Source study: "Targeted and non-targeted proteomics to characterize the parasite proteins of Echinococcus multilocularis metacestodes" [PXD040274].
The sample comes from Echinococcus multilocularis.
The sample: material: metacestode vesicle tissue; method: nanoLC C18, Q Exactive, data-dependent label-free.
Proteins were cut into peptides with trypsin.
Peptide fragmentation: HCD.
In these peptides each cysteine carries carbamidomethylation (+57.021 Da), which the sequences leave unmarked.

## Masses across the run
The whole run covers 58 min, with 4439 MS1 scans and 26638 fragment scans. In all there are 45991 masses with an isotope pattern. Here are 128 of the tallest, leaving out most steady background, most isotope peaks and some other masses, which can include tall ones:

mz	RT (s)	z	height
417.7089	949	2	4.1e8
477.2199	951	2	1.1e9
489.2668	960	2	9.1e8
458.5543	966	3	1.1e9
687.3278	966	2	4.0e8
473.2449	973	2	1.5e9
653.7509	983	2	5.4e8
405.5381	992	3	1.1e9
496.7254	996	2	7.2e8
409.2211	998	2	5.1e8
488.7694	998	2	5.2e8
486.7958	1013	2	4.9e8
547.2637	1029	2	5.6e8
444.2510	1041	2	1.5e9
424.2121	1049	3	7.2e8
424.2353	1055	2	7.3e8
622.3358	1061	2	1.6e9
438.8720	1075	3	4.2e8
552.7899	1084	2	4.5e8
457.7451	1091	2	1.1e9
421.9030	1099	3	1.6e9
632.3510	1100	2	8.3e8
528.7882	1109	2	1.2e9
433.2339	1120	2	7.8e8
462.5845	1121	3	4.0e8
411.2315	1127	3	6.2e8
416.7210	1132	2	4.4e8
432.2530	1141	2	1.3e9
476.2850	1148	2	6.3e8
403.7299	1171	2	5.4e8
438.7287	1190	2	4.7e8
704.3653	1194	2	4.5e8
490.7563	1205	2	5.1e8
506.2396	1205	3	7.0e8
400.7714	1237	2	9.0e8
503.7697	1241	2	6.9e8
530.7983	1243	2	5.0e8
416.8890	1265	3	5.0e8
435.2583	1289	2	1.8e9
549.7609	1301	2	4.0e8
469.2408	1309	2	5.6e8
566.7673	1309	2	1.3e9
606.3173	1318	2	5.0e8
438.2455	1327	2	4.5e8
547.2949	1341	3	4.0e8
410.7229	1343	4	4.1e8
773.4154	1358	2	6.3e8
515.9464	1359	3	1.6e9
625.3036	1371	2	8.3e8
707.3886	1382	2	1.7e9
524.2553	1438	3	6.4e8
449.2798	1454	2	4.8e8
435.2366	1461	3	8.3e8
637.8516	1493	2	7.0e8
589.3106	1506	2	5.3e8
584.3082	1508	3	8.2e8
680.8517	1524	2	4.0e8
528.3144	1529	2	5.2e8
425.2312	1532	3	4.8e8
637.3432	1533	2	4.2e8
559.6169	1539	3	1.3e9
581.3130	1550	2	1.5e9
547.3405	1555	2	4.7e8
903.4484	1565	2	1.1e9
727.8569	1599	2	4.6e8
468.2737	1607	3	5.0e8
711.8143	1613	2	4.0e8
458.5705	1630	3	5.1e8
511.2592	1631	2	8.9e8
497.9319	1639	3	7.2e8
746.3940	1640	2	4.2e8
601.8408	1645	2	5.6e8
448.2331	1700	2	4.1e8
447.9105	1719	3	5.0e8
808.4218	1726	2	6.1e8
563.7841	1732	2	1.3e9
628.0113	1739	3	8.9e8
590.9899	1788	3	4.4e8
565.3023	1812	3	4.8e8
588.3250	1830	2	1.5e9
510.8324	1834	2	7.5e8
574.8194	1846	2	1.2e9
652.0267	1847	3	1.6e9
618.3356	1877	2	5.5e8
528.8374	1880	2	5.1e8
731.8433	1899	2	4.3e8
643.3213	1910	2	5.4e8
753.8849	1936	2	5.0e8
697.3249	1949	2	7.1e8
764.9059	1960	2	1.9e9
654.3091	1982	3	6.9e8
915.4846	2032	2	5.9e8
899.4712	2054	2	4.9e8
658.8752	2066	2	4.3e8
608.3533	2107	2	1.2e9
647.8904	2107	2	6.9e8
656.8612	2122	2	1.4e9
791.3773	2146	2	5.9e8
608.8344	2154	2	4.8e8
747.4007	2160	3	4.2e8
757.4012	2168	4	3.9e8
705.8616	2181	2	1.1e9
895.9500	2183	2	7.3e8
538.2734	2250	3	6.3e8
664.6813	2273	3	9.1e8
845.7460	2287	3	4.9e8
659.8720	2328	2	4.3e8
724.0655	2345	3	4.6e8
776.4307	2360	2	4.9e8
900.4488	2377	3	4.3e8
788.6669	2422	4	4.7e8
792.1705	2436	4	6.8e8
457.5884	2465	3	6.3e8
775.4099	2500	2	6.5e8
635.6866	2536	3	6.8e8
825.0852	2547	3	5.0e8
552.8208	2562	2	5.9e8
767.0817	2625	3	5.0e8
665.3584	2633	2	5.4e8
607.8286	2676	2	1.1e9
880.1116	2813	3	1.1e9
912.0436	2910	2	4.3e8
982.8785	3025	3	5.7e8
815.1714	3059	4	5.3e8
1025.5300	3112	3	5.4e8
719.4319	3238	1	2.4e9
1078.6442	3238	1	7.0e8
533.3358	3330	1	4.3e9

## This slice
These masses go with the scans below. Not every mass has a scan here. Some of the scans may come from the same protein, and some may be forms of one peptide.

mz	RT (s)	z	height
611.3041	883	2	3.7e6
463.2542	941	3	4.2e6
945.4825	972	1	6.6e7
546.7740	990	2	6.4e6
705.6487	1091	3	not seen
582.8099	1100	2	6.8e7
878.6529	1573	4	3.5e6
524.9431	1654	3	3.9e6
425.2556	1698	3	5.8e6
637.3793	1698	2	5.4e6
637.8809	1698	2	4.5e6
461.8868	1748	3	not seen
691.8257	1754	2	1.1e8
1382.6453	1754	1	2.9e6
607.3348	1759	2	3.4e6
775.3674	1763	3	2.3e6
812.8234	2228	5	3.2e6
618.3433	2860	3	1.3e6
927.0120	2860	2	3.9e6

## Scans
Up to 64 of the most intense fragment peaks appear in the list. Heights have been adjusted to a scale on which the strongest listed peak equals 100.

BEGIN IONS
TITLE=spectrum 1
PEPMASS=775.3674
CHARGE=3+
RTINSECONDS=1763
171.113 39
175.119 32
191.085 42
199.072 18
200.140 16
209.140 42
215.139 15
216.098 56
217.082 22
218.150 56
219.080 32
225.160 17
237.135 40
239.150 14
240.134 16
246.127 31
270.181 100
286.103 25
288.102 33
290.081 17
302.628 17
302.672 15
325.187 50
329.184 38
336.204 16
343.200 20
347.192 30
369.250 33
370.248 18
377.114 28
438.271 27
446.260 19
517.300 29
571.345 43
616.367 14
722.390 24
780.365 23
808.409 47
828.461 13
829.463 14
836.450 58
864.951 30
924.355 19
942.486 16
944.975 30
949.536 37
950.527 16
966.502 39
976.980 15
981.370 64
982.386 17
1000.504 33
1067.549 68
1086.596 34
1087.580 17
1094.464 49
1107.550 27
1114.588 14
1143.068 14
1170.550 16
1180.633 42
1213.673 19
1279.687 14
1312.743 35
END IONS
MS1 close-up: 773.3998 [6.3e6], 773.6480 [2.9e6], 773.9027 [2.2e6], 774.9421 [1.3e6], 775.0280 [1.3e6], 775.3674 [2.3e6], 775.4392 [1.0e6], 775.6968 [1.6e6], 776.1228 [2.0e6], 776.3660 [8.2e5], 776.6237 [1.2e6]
Best hit: MSSECIGDGATQHLGYVAVEAK at M+1
Match confidence: probable
Could also be: n/a
Interpreted peaks:
  270.181 internal VAV
  836.450 y8
  218.150 y2
  808.409 y16++
  191.085 a2
  329.184 y3-H2O
  949.536 y9
  1086.596 y10
  288.102 b3-H2O
  219.080 b2
  864.951 y17++
  944.975 y18++
  347.192 y3
  517.300 y5
  377.114 internal SEC
  722.390 y14++
  446.260 y4
  200.140 y2-H2O
  616.367 y6

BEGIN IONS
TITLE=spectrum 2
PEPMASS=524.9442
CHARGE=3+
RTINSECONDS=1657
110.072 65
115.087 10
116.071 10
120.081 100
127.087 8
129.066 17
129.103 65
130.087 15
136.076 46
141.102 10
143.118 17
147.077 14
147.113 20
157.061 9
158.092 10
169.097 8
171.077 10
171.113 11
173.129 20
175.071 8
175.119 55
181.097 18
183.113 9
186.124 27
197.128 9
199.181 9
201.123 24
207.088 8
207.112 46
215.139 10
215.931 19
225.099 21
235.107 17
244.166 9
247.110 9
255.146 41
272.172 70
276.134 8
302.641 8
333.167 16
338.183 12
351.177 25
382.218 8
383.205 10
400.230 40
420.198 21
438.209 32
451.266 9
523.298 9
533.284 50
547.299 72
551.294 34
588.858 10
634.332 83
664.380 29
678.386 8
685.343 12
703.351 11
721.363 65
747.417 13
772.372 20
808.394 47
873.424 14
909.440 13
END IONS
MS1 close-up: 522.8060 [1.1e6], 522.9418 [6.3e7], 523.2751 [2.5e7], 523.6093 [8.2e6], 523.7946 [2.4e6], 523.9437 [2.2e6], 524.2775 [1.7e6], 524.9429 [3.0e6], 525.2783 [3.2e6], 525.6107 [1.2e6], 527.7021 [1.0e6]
Best hit: NVHSLLTSSSFQPR
Match confidence: confident
Could also be: n/a
Interpreted peaks:
  120.081 F immonium
  634.332 y5
  547.299 y4
  272.172 y2
  721.363 y6
  110.072 H immonium
  175.119 y1
  533.284 b5-H2O
  808.394 y7
  207.112 internal SF-CO
  255.146 y2-NH3
  400.230 y3
  551.294 b5
  438.209 b4
  664.380 b6
  186.124 a2
  351.177 b3
  201.123 internal SL
  420.198 b4-H2O
  225.099 internal HS
  173.129 internal SL-CO
  235.107 internal SF
  333.167 b3-H2O
  147.077 internal SS-CO
  909.440 y8
  747.417 b7-H2O
  338.183 internal HSL
  703.351 y6-H2O
  158.092 y1-NH3
  383.205 y3-NH3
  215.139 internal LT
  451.266 internal HSLL
  157.061 internal SS-H2O
  183.113 internal SL-H2O
  197.128 internal LT-H2O
  523.298 a5
  207.088 internal HS-H2O
  276.134 internal FQ
  382.218 y3-H2O
  175.071 internal SS

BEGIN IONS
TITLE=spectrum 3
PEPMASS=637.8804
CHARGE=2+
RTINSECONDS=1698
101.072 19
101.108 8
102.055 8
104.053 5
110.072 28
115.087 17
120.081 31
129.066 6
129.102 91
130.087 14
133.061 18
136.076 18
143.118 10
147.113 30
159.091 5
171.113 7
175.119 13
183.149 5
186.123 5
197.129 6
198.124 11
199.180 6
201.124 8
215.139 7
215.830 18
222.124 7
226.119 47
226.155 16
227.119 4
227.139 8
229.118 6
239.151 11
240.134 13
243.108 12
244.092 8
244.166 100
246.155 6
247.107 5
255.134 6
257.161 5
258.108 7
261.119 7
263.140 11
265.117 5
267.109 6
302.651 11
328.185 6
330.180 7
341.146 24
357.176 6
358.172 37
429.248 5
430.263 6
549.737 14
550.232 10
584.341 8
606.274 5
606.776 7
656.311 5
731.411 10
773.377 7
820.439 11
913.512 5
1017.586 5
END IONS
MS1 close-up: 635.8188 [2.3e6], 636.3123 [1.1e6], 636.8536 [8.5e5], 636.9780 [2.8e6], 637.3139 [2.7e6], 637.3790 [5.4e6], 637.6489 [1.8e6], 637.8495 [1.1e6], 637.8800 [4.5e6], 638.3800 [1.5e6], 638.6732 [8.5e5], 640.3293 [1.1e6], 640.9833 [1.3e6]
Best hit: KQEVVFISVPK at M+1
Match confidence: confident
Could also be: n/a
Interpreted peaks:
  244.166 y2
  129.102 y1-H2O
  120.081 F immonium
  147.113 y1
  101.072 Q immonium
  226.155 y2-H2O
  130.087 y1-NH3
  240.134 b2-NH3
  239.151 b2-H2O
  731.411 b6
  227.139 y2-NH3
  101.108 a1
  584.341 b5
  102.055 E immonium
  430.263 y4
  357.176 internal QEV
  328.185 internal EVV
  913.512 b8-H2O
  257.161 b2

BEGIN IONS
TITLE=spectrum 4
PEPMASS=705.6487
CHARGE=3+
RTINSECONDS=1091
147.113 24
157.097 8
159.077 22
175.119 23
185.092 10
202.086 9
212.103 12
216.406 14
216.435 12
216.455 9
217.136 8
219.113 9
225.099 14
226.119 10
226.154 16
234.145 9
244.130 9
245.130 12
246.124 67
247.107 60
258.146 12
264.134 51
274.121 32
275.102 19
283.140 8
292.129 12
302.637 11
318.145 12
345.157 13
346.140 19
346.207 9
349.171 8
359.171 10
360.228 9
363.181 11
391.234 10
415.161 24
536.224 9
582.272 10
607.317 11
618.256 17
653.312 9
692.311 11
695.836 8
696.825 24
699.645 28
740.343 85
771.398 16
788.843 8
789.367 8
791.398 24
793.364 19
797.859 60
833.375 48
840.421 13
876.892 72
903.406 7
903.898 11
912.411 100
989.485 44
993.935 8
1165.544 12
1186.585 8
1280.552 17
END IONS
Best hit: QYASADSSCRPVTGVCNSR
Match confidence: confident
Could also be: n/a
Interpreted peaks:
  912.411 y17++
  740.343 y13++
  876.892 y16++
  797.859 y14++
  264.134 a2
  833.375 y15++
  989.485 y9
  274.121 b2-H2O
  699.645 parent-H2O+++
  696.825 y12++
  175.119 y1
  159.077 internal AS
  275.102 b2-NH3
  793.364 y7
  346.140 b3-NH3
  618.256 b6-H2O
  345.157 b3-H2O
  258.146 internal VTG
  292.129 b2
  692.311 y6
  903.898 y17-NH3++
  359.171 y3-NH3
  653.312 y11++
  536.224 y4
  157.097 internal GV
  788.843 y14-H2O++
  993.935 y18++
  903.406 y17-H2O++

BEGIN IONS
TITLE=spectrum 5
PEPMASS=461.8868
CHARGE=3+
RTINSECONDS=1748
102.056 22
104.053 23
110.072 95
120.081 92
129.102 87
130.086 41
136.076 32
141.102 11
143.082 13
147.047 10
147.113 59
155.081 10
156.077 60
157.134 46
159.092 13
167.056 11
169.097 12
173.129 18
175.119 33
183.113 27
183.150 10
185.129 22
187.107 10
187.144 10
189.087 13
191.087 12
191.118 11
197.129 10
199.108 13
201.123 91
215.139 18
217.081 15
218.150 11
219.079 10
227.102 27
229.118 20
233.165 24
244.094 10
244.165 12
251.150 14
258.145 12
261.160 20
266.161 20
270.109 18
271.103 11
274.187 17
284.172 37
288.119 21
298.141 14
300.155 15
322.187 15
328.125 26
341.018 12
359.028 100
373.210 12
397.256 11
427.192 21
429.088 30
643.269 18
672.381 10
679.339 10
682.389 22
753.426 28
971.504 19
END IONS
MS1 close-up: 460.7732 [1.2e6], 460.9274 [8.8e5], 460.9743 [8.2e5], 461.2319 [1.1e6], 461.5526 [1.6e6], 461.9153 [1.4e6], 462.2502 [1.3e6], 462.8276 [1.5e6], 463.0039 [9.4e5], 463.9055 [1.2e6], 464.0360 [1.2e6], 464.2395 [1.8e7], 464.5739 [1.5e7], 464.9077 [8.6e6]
Best hit: ATDIPEISEVGDH at M+1
Match confidence: probable
Could also be: n/a
Interpreted peaks:
  110.072 H immonium
  156.077 y1
  328.125 y3
  102.056 E immonium
  427.192 y4
  288.119 b3
  270.109 b3-H2O
  643.269 y6
  271.103 y2
  155.081 b2-H2O

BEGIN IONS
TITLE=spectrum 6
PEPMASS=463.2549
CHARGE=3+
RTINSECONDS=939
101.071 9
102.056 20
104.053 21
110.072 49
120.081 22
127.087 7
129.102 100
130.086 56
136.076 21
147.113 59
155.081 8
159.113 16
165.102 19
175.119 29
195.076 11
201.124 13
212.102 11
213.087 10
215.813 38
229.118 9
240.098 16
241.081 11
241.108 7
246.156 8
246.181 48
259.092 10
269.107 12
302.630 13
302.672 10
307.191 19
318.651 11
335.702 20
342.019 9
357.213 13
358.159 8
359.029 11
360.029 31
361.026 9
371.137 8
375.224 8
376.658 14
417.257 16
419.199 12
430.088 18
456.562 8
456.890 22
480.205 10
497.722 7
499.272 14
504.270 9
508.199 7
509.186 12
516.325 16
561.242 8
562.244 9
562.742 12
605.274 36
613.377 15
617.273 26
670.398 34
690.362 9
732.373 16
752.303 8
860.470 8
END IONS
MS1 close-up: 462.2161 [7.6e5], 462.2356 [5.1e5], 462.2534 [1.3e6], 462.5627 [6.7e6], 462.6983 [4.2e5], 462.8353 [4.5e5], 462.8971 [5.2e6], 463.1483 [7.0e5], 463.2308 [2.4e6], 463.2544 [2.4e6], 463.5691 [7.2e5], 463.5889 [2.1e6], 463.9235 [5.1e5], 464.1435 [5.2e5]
Best hit: MRETSIGPVNKR
Match confidence: confident
Could also be: n/a
Interpreted peaks:
  605.274 b5
  670.398 y6
  175.119 y1
  104.053 M immonium
  102.056 E immonium
  335.702 y6++
  307.191 y5++
  516.325 y4
  417.257 y3
  613.377 y5
Likely interfering peptide: QEMHKDLEEVK, charge 3, m/z 462.56; its peaks: y1 147.113, y2 246.181, y3 375.224, y4 504.270, y6 732.373, y7 860.470

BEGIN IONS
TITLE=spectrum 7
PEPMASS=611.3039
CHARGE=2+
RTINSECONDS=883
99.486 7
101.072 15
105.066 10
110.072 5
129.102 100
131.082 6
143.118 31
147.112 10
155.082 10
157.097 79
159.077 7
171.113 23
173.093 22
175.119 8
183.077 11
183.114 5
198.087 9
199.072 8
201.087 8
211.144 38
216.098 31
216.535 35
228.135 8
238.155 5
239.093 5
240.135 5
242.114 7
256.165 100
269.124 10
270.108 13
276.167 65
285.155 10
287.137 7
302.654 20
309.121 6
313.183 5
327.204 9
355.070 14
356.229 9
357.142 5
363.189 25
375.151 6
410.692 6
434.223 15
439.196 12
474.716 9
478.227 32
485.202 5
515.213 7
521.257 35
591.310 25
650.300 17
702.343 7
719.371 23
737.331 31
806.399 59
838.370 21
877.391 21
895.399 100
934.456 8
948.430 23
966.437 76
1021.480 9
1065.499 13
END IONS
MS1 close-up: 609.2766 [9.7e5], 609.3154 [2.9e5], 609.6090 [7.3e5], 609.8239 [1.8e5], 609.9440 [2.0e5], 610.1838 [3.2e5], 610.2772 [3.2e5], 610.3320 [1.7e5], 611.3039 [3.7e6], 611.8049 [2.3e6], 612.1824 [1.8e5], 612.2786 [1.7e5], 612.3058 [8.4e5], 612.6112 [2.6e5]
Best hit: GVVAGTSESASEK
Match confidence: confident
Could also be: n/a
Interpreted peaks:
  895.399 y9
  256.165 b3
  129.102 a2
  157.097 b2
  966.437 y10
  521.257 y5
  143.118 internal VA-CO
  737.331 y7
  363.189 y3
  171.113 internal VA
  948.430 y10-H2O
  838.370 y8
  877.391 y9-H2O
  650.300 y6
  434.223 y4
  1065.499 y11
  439.196 y9-H2O++
  147.112 y1
  327.204 b4
  474.716 y10-H2O++
  228.135 internal VAG
  159.077 internal GT
  375.151 internal GTSE
  131.082 internal GT-CO
  410.692 y8-H2O++
  238.155 b3-H2O
Likely interfering peptide: EASQSQISDTR, charge 2, m/z 611.29; its peaks: y1 175.119, b2 201.087, y2 276.167, y4 478.227, y5 591.310, y6 719.371, y7 806.399, y8 934.456

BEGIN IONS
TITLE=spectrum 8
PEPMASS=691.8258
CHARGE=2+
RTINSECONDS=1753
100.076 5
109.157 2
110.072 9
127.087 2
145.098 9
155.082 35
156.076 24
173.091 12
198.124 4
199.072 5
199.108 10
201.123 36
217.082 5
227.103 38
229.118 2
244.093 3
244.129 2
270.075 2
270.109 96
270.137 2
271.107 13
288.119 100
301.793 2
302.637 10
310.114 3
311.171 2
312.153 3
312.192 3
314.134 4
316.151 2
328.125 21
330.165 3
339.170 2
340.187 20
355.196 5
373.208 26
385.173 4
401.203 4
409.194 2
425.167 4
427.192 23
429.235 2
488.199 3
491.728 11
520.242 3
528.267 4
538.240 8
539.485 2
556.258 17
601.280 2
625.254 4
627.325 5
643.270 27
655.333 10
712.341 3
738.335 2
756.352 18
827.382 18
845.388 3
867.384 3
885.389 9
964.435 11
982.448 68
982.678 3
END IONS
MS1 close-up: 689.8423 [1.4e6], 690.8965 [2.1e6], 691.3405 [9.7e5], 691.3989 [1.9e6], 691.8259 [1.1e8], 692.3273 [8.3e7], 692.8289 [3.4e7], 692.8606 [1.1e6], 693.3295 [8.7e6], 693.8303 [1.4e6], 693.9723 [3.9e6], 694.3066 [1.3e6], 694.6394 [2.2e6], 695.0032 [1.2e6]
Best hit: ATDIPEISEVGDH
Match confidence: confident
Could also be: n/a
Interpreted peaks:
  288.119 b3
  270.109 b3-H2O
  982.448 y9
  227.103 internal PE
  201.123 internal IS
  155.082 b2-H2O
  643.270 y6
  373.208 a4
  156.076 y1
  427.192 y4
  328.125 y3
  340.187 internal IPE
  756.352 y7
  556.258 internal PEISE
  271.107 y2
  173.091 b2
  491.728 y9++
  964.435 y9-H2O
  199.108 internal PE-CO
  655.333 internal PEISEV
  145.098 a2
  110.072 H immonium
  885.389 y8
  217.082 internal TD
  199.072 internal TD-H2O
  401.203 b4
  625.254 y6-H2O
  312.153 internal TDI-H2O
  310.114 y3-H2O
  867.384 y8-H2O
  330.165 internal TDI
  229.118 internal DI
  429.235 internal ISEV
  316.151 internal SEV
  738.335 y7-H2O

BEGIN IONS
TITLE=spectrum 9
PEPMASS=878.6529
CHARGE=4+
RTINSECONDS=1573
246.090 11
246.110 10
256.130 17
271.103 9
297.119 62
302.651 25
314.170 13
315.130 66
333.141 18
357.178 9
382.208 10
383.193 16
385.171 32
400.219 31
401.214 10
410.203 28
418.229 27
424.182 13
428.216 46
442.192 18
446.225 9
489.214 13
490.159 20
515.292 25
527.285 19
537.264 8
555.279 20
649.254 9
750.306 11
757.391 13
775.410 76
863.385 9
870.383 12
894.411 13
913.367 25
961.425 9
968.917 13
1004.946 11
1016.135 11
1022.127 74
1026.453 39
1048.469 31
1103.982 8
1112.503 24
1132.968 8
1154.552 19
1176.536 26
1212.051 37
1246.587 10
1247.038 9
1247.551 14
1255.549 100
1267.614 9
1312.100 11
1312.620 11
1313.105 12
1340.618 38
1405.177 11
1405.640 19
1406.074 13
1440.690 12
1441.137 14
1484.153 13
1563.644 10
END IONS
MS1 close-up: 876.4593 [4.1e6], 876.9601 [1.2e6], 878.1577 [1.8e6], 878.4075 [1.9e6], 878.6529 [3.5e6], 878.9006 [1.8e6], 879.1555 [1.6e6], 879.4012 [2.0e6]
Best hit: SGTSIPSAEGISAQQSTTSRPSEHSIYTCPCGR at M+2
Match confidence: probable
Could also be: n/a
Interpreted peaks:
  1255.549 y22++
  1022.127 y28+++
  315.130 b4-H2O
  428.216 b5-H2O
  1026.453 y8
  1340.618 y24++
  1212.051 y21++
  385.171 internal PSAE
  400.219 internal ISAQ
  1048.469 y18++
  418.229 a5
  1176.536 y20++
  913.367 y7
  1112.503 y19++
  555.279 internal PSAEGI
  442.192 internal PSAEG
  333.141 b4
  256.130 internal PSA
  1484.153 y27++
  750.306 y6
  1312.100 y23++
  1004.946 y17++
  1563.644 y13
  246.110 b3
  446.225 b5
  649.254 y5
  1247.038 y22-NH3++
  1103.982 y19-NH3++

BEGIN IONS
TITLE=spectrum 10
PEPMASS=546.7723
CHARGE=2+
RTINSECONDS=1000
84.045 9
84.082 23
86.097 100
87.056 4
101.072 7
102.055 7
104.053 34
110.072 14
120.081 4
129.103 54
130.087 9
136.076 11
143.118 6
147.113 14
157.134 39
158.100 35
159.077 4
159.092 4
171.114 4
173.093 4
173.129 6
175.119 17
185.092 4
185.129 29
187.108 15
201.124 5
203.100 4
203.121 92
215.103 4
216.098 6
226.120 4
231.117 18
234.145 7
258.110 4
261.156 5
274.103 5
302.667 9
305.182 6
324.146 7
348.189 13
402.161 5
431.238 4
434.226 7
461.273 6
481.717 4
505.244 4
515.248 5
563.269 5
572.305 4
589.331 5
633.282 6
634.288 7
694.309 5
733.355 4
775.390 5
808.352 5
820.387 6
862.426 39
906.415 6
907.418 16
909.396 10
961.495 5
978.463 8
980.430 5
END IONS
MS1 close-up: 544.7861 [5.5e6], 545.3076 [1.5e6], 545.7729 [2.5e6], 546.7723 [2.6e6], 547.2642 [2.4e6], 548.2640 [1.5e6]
Best hit: MVSGEQLSNK
Match confidence: confident
Could also be: n/a
Interpreted peaks:
  86.097 L/I immonium
  203.121 a2
  129.103 y1-H2O
  862.426 y8
  104.053 M immonium
  84.082 K-NH3 immonium
  231.117 b2
  187.108 internal VS
  147.113 y1
  348.189 y3
  84.045 E-H2O immonium
  130.087 y1-NH3
  102.055 E immonium
  101.072 Q immonium
  173.129 internal LS-CO
  461.273 y4
  775.390 y7
  201.124 internal LS
  274.103 internal SGE
  261.156 y2
  961.495 y9
  402.161 internal SGEQ
  589.331 y5
  572.305 y5-NH3
  258.110 internal EQ
  87.056 N immonium
Likely interfering peptide: IATNMEEASK, charge 2, m/z 547.26; its peaks: b2 185.129, y2 234.145, y3 305.182, y4 434.226, y5 563.269, y6 694.309, y7 808.352, y8 909.396, y9 980.430

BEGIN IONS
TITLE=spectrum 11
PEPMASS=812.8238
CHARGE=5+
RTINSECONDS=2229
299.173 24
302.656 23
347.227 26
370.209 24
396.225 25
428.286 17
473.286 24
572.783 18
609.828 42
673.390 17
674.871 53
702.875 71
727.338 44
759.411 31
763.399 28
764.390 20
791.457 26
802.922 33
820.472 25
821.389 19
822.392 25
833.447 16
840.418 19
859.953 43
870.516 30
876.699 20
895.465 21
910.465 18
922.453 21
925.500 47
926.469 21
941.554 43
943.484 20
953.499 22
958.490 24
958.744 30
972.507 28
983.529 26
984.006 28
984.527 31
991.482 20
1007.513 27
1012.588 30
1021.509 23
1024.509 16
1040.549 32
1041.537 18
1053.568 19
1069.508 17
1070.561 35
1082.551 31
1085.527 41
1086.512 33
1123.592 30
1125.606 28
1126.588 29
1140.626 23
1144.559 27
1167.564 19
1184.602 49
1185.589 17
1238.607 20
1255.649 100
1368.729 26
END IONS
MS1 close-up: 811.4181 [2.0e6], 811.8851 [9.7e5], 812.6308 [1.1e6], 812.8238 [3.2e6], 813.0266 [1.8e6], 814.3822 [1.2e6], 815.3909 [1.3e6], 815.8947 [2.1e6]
Best hit: DLSQLHEALHSVQTRPSLQEANSLSVPSYCRPGLLR at M+1
Match confidence: probable
Could also be: n/a
Interpreted peaks:
  702.875 y12++
  859.953 y15++
  609.828 y10++
  802.922 y14++
  759.411 y13++
  1126.588 b20-H2O++
  972.507 y26+++
  1144.559 b10
  1007.513 b9
  895.465 y16++
  943.484 y25+++
  572.783 b10++
  910.465 y24+++

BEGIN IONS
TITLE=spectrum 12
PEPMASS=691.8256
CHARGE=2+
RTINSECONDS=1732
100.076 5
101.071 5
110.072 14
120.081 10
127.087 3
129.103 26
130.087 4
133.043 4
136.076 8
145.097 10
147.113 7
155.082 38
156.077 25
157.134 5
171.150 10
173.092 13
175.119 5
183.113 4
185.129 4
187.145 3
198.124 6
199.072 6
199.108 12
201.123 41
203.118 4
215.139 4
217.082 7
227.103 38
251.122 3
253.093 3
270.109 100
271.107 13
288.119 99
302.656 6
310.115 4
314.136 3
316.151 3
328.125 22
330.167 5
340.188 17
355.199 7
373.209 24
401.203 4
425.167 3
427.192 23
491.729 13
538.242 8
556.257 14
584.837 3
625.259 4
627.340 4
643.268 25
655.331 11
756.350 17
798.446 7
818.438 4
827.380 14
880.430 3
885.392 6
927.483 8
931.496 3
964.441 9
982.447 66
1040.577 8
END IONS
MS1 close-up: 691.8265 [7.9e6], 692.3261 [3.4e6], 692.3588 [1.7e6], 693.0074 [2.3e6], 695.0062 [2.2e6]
Same precursor as scan 8 and at about the same time. Shared peaks include that scan's y2, y3, y4, y6, y7, y8, y9 and y9++.
Best hit: ATDIPEISEVGDH
Match confidence: confident
Could also be: n/a
Interpreted peaks:
  270.109 b3-H2O
  288.119 b3
  982.447 y9
  201.123 internal IS
  155.082 b2-H2O
  227.103 internal PE
  156.077 y1
  643.268 y6
  373.209 a4
  427.192 y4
  328.125 y3
  756.350 y7
  340.188 internal IPE
  556.257 internal PEISE
  110.072 H immonium
  173.092 b2
  491.729 y9++
  271.107 y2
  199.108 internal PE-CO
  655.331 internal PEISEV
  145.097 a2
  964.441 y9-H2O
  217.082 internal TD
  885.392 y8
  199.072 internal TD-H2O
  330.167 internal TDI
  401.203 b4
  625.259 y6-H2O
  183.113 internal IS-H2O
  310.115 y3-H2O
  316.151 internal SEV
  253.093 y2-H2O

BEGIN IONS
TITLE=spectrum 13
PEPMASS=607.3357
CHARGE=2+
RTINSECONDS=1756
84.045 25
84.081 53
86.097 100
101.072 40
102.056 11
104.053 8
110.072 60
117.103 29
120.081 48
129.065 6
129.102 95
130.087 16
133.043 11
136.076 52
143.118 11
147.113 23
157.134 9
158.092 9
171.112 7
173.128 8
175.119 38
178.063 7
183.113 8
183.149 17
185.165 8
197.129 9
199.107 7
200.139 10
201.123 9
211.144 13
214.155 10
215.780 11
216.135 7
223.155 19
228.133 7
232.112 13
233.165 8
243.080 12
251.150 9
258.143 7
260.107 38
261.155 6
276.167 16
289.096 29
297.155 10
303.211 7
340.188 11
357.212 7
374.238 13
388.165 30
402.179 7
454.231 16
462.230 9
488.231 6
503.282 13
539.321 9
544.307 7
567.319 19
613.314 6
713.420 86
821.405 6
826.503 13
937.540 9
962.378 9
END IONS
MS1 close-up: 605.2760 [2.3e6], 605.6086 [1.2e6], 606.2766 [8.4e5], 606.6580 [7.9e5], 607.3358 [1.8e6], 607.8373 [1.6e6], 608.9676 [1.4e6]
Best hit: VCQIPIENLK
Match confidence: confident
Could also be: n/a
Interpreted peaks:
  86.097 L/I immonium
  129.102 y1-H2O
  713.420 y6
  84.081 K-NH3 immonium
  101.072 Q immonium
  260.107 b2
  388.165 b3
  84.045 E-H2O immonium
  147.113 y1
  454.231 internal PIEN
  130.087 y1-NH3
  374.238 y3
  826.503 y7
  503.282 y4
  232.112 a2
  102.056 E immonium
  340.188 internal PIE
  133.043 C(cam) immonium
  937.540 y8-NH3
  357.212 y6++
  402.179 internal CQI

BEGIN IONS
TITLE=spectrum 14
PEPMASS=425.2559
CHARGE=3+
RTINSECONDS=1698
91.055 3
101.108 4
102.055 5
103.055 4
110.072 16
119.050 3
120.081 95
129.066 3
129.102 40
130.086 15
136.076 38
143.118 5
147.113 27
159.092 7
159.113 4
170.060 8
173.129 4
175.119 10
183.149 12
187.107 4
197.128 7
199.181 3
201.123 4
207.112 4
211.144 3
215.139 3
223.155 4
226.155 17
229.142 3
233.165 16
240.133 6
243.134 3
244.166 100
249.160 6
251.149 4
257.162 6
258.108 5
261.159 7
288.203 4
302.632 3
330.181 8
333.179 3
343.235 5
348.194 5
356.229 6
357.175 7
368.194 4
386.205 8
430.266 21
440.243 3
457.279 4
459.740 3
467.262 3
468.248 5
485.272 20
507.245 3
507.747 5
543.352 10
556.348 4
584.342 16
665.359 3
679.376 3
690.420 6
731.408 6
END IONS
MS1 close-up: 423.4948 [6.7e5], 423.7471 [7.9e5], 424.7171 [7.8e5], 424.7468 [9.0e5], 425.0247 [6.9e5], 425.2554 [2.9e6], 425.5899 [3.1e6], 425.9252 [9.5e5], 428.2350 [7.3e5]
Best hit: KQEVVFISVPK
Match confidence: confident
Could also be: n/a
Interpreted peaks:
  244.166 y2
  120.081 b2-H2O++
  129.102 y1-H2O
  147.113 y1
  430.266 y4
  485.272 b4
  226.155 y2-H2O
  584.342 b5
  233.165 internal FI-CO
  130.086 y1-NH3
  543.352 y5
  330.181 internal FIS-H2O
  386.205 b3
  261.159 internal FI
  357.175 internal QEV
  197.128 internal VP
  690.420 y6
  731.408 b6
  240.133 b2-NH3
  257.162 b2
  258.108 internal QE
  343.235 y3
  468.248 b4-NH3
  102.055 E immonium
  348.194 internal FIS
  201.123 internal IS
  556.348 a5
  159.113 internal SV-CO
  368.194 b3-H2O
  101.108 a1
  187.107 internal SV
  173.129 internal IS-CO
  457.279 a4
  467.262 b4-H2O

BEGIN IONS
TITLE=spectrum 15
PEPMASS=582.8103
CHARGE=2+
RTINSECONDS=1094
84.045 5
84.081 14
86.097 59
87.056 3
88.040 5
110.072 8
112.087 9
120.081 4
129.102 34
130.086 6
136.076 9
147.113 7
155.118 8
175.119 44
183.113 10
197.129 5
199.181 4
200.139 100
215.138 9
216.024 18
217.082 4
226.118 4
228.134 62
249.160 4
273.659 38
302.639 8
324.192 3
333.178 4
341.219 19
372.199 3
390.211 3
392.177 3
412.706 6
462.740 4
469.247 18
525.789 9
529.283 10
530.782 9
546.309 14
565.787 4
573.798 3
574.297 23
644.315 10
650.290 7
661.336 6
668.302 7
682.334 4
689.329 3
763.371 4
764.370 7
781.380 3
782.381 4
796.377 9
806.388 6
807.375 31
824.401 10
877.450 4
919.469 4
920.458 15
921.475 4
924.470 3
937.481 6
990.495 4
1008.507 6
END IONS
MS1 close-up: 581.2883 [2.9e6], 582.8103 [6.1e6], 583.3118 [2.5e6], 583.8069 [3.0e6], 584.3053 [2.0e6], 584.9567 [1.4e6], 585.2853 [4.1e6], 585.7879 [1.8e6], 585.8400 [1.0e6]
Best hit: NLIYDNTRR
Match confidence: confident
Could also be: n/a
Interpreted peaks:
  200.139 a2
  228.134 b2
  86.097 L/I immonium
  175.119 y1
  273.659 y4++
  807.375 y6-NH3
  574.297 parent-NH3++
  341.219 b3
  469.247 y7++
  920.458 y7-NH3
  546.309 y4
  644.315 y5-NH3
  529.283 y4-NH3
  824.401 y6
  136.076 Y immonium
  525.789 y8++
  112.087 R-NH3 immonium
  806.388 y6-H2O
  937.481 y7
  661.336 y5
  412.706 y6++
  88.040 D immonium
  919.469 y7-H2O
  990.495 b8
  573.798 parent-H2O++
  87.056 a1
  372.199 internal NTR
  324.192 b3-NH3

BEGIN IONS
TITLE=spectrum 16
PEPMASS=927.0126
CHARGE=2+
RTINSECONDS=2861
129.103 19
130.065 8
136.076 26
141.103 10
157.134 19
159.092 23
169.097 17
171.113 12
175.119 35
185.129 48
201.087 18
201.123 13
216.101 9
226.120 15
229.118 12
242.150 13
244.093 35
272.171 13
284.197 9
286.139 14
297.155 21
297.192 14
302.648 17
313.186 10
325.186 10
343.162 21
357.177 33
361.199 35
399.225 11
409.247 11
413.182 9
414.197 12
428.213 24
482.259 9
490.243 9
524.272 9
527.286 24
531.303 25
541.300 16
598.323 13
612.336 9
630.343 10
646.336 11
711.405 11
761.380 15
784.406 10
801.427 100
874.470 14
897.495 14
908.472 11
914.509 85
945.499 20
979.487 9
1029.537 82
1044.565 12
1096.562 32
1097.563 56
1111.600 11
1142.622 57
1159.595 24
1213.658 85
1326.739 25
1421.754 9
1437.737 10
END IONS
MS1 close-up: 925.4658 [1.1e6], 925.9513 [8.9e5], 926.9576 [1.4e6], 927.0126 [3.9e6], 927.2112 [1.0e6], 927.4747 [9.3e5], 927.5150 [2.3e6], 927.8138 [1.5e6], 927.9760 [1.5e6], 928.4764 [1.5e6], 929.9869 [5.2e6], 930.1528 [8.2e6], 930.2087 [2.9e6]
Best hit: IAVDQLAIDIPLTEWR
Match confidence: confident
Could also be: n/a
Interpreted peaks:
  801.427 y6
  1213.658 y10
  914.509 y7
  1029.537 y8
  1142.622 y9
  185.129 b2
  244.093 internal DQ
  361.199 y2
  175.119 y1
  357.177 internal DQL
  1326.739 y11
  527.286 b5
  428.213 internal DQLA
  159.092 W immonium
  343.162 internal VDQ
  157.134 a2
  286.139 internal AVD
  598.323 y10-H2O++
  242.150 internal QL
  201.123 internal ID-CO
  171.113 internal AV
  229.118 internal ID
  414.197 internal AVDQ
  399.225 b4
  711.405 b7
  784.406 y6-NH3
  313.186 internal QLA
  490.243 y3
  284.197 b3

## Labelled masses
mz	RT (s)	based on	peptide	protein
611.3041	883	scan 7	GVVAGTSESASEK	Microtubule actin cross linking factor 1 (A0A068Y5P3)
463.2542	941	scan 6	MRETSIGPVNKR	Microtubule actin cross linking factor 1 (A0A068Y5P3)
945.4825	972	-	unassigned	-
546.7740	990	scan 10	MVSGEQLSNK	Microtubule actin cross linking factor 1 (A0A068Y5P3)
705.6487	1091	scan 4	QYASADSSCRPVTGVCNSR	Microtubule actin cross linking factor 1 (A0A068Y5P3)
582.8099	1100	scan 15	NLIYDNTRR	Ndr (A0A068YLB9)
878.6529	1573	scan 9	SGTSIPSAEGISAQQSTTSRPSEHSIYTCPCGR at M+2	Microtubule actin cross linking factor 1 (A0A068Y5P3)
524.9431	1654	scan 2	NVHSLLTSSSFQPR	Microtubule actin cross linking factor 1 (A0A068Y5P3)
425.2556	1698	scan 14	KQEVVFISVPK	Microtubule actin cross linking factor 1 (A0A068Y5P3)
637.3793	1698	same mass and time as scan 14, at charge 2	KQEVVFISVPK	Microtubule actin cross linking factor 1 (A0A068Y5P3)
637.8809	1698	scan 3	KQEVVFISVPK at M+1	Microtubule actin cross linking factor 1 (A0A068Y5P3)
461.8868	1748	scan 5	ATDIPEISEVGDH at M+1	Ndr (A0A068YLB9)
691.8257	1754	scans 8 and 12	ATDIPEISEVGDH	Ndr (A0A068YLB9)
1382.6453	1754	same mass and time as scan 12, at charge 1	ATDIPEISEVGDH	Ndr (A0A068YLB9)
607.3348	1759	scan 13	VCQIPIENLK	Microtubule actin cross linking factor 1 (A0A068Y5P3)
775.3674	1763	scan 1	MSSECIGDGATQHLGYVAVEAK at M+1	Microtubule actin cross linking factor 1 (A0A068Y5P3)
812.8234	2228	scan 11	DLSQLHEALHSVQTRPSLQEANSLSVPSYCRPGLLR at M+1	Microtubule actin cross linking factor 1 (A0A068Y5P3)
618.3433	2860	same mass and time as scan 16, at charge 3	IAVDQLAIDIPLTEWR	Microtubule actin cross linking factor 1 (A0A068Y5P3)
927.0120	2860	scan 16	IAVDQLAIDIPLTEWR	Microtubule actin cross linking factor 1 (A0A068Y5P3)

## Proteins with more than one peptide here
- Scans 1, 2, 3, 4, 6, 7, 9, 10, 11, 13, 14 and 16: 11 peptides of Microtubule actin cross linking factor 1 (EmuJ_000471500, A0A068Y5P3). These scans cover residues 1567-1588, 1633-1642, 1707-1716, 2454-2489, 2611-2622, 2644-2659, 2738-2748, 2771-2784, 2791-2842 and 2846-2858 of its 3441 residues.
- Scans 5, 8, 12 and 15: 2 peptides of Ndr (EmuJ_001065500, A0A068YLB9). These scans cover residues 341-349 and 353-365 of its 365 residues.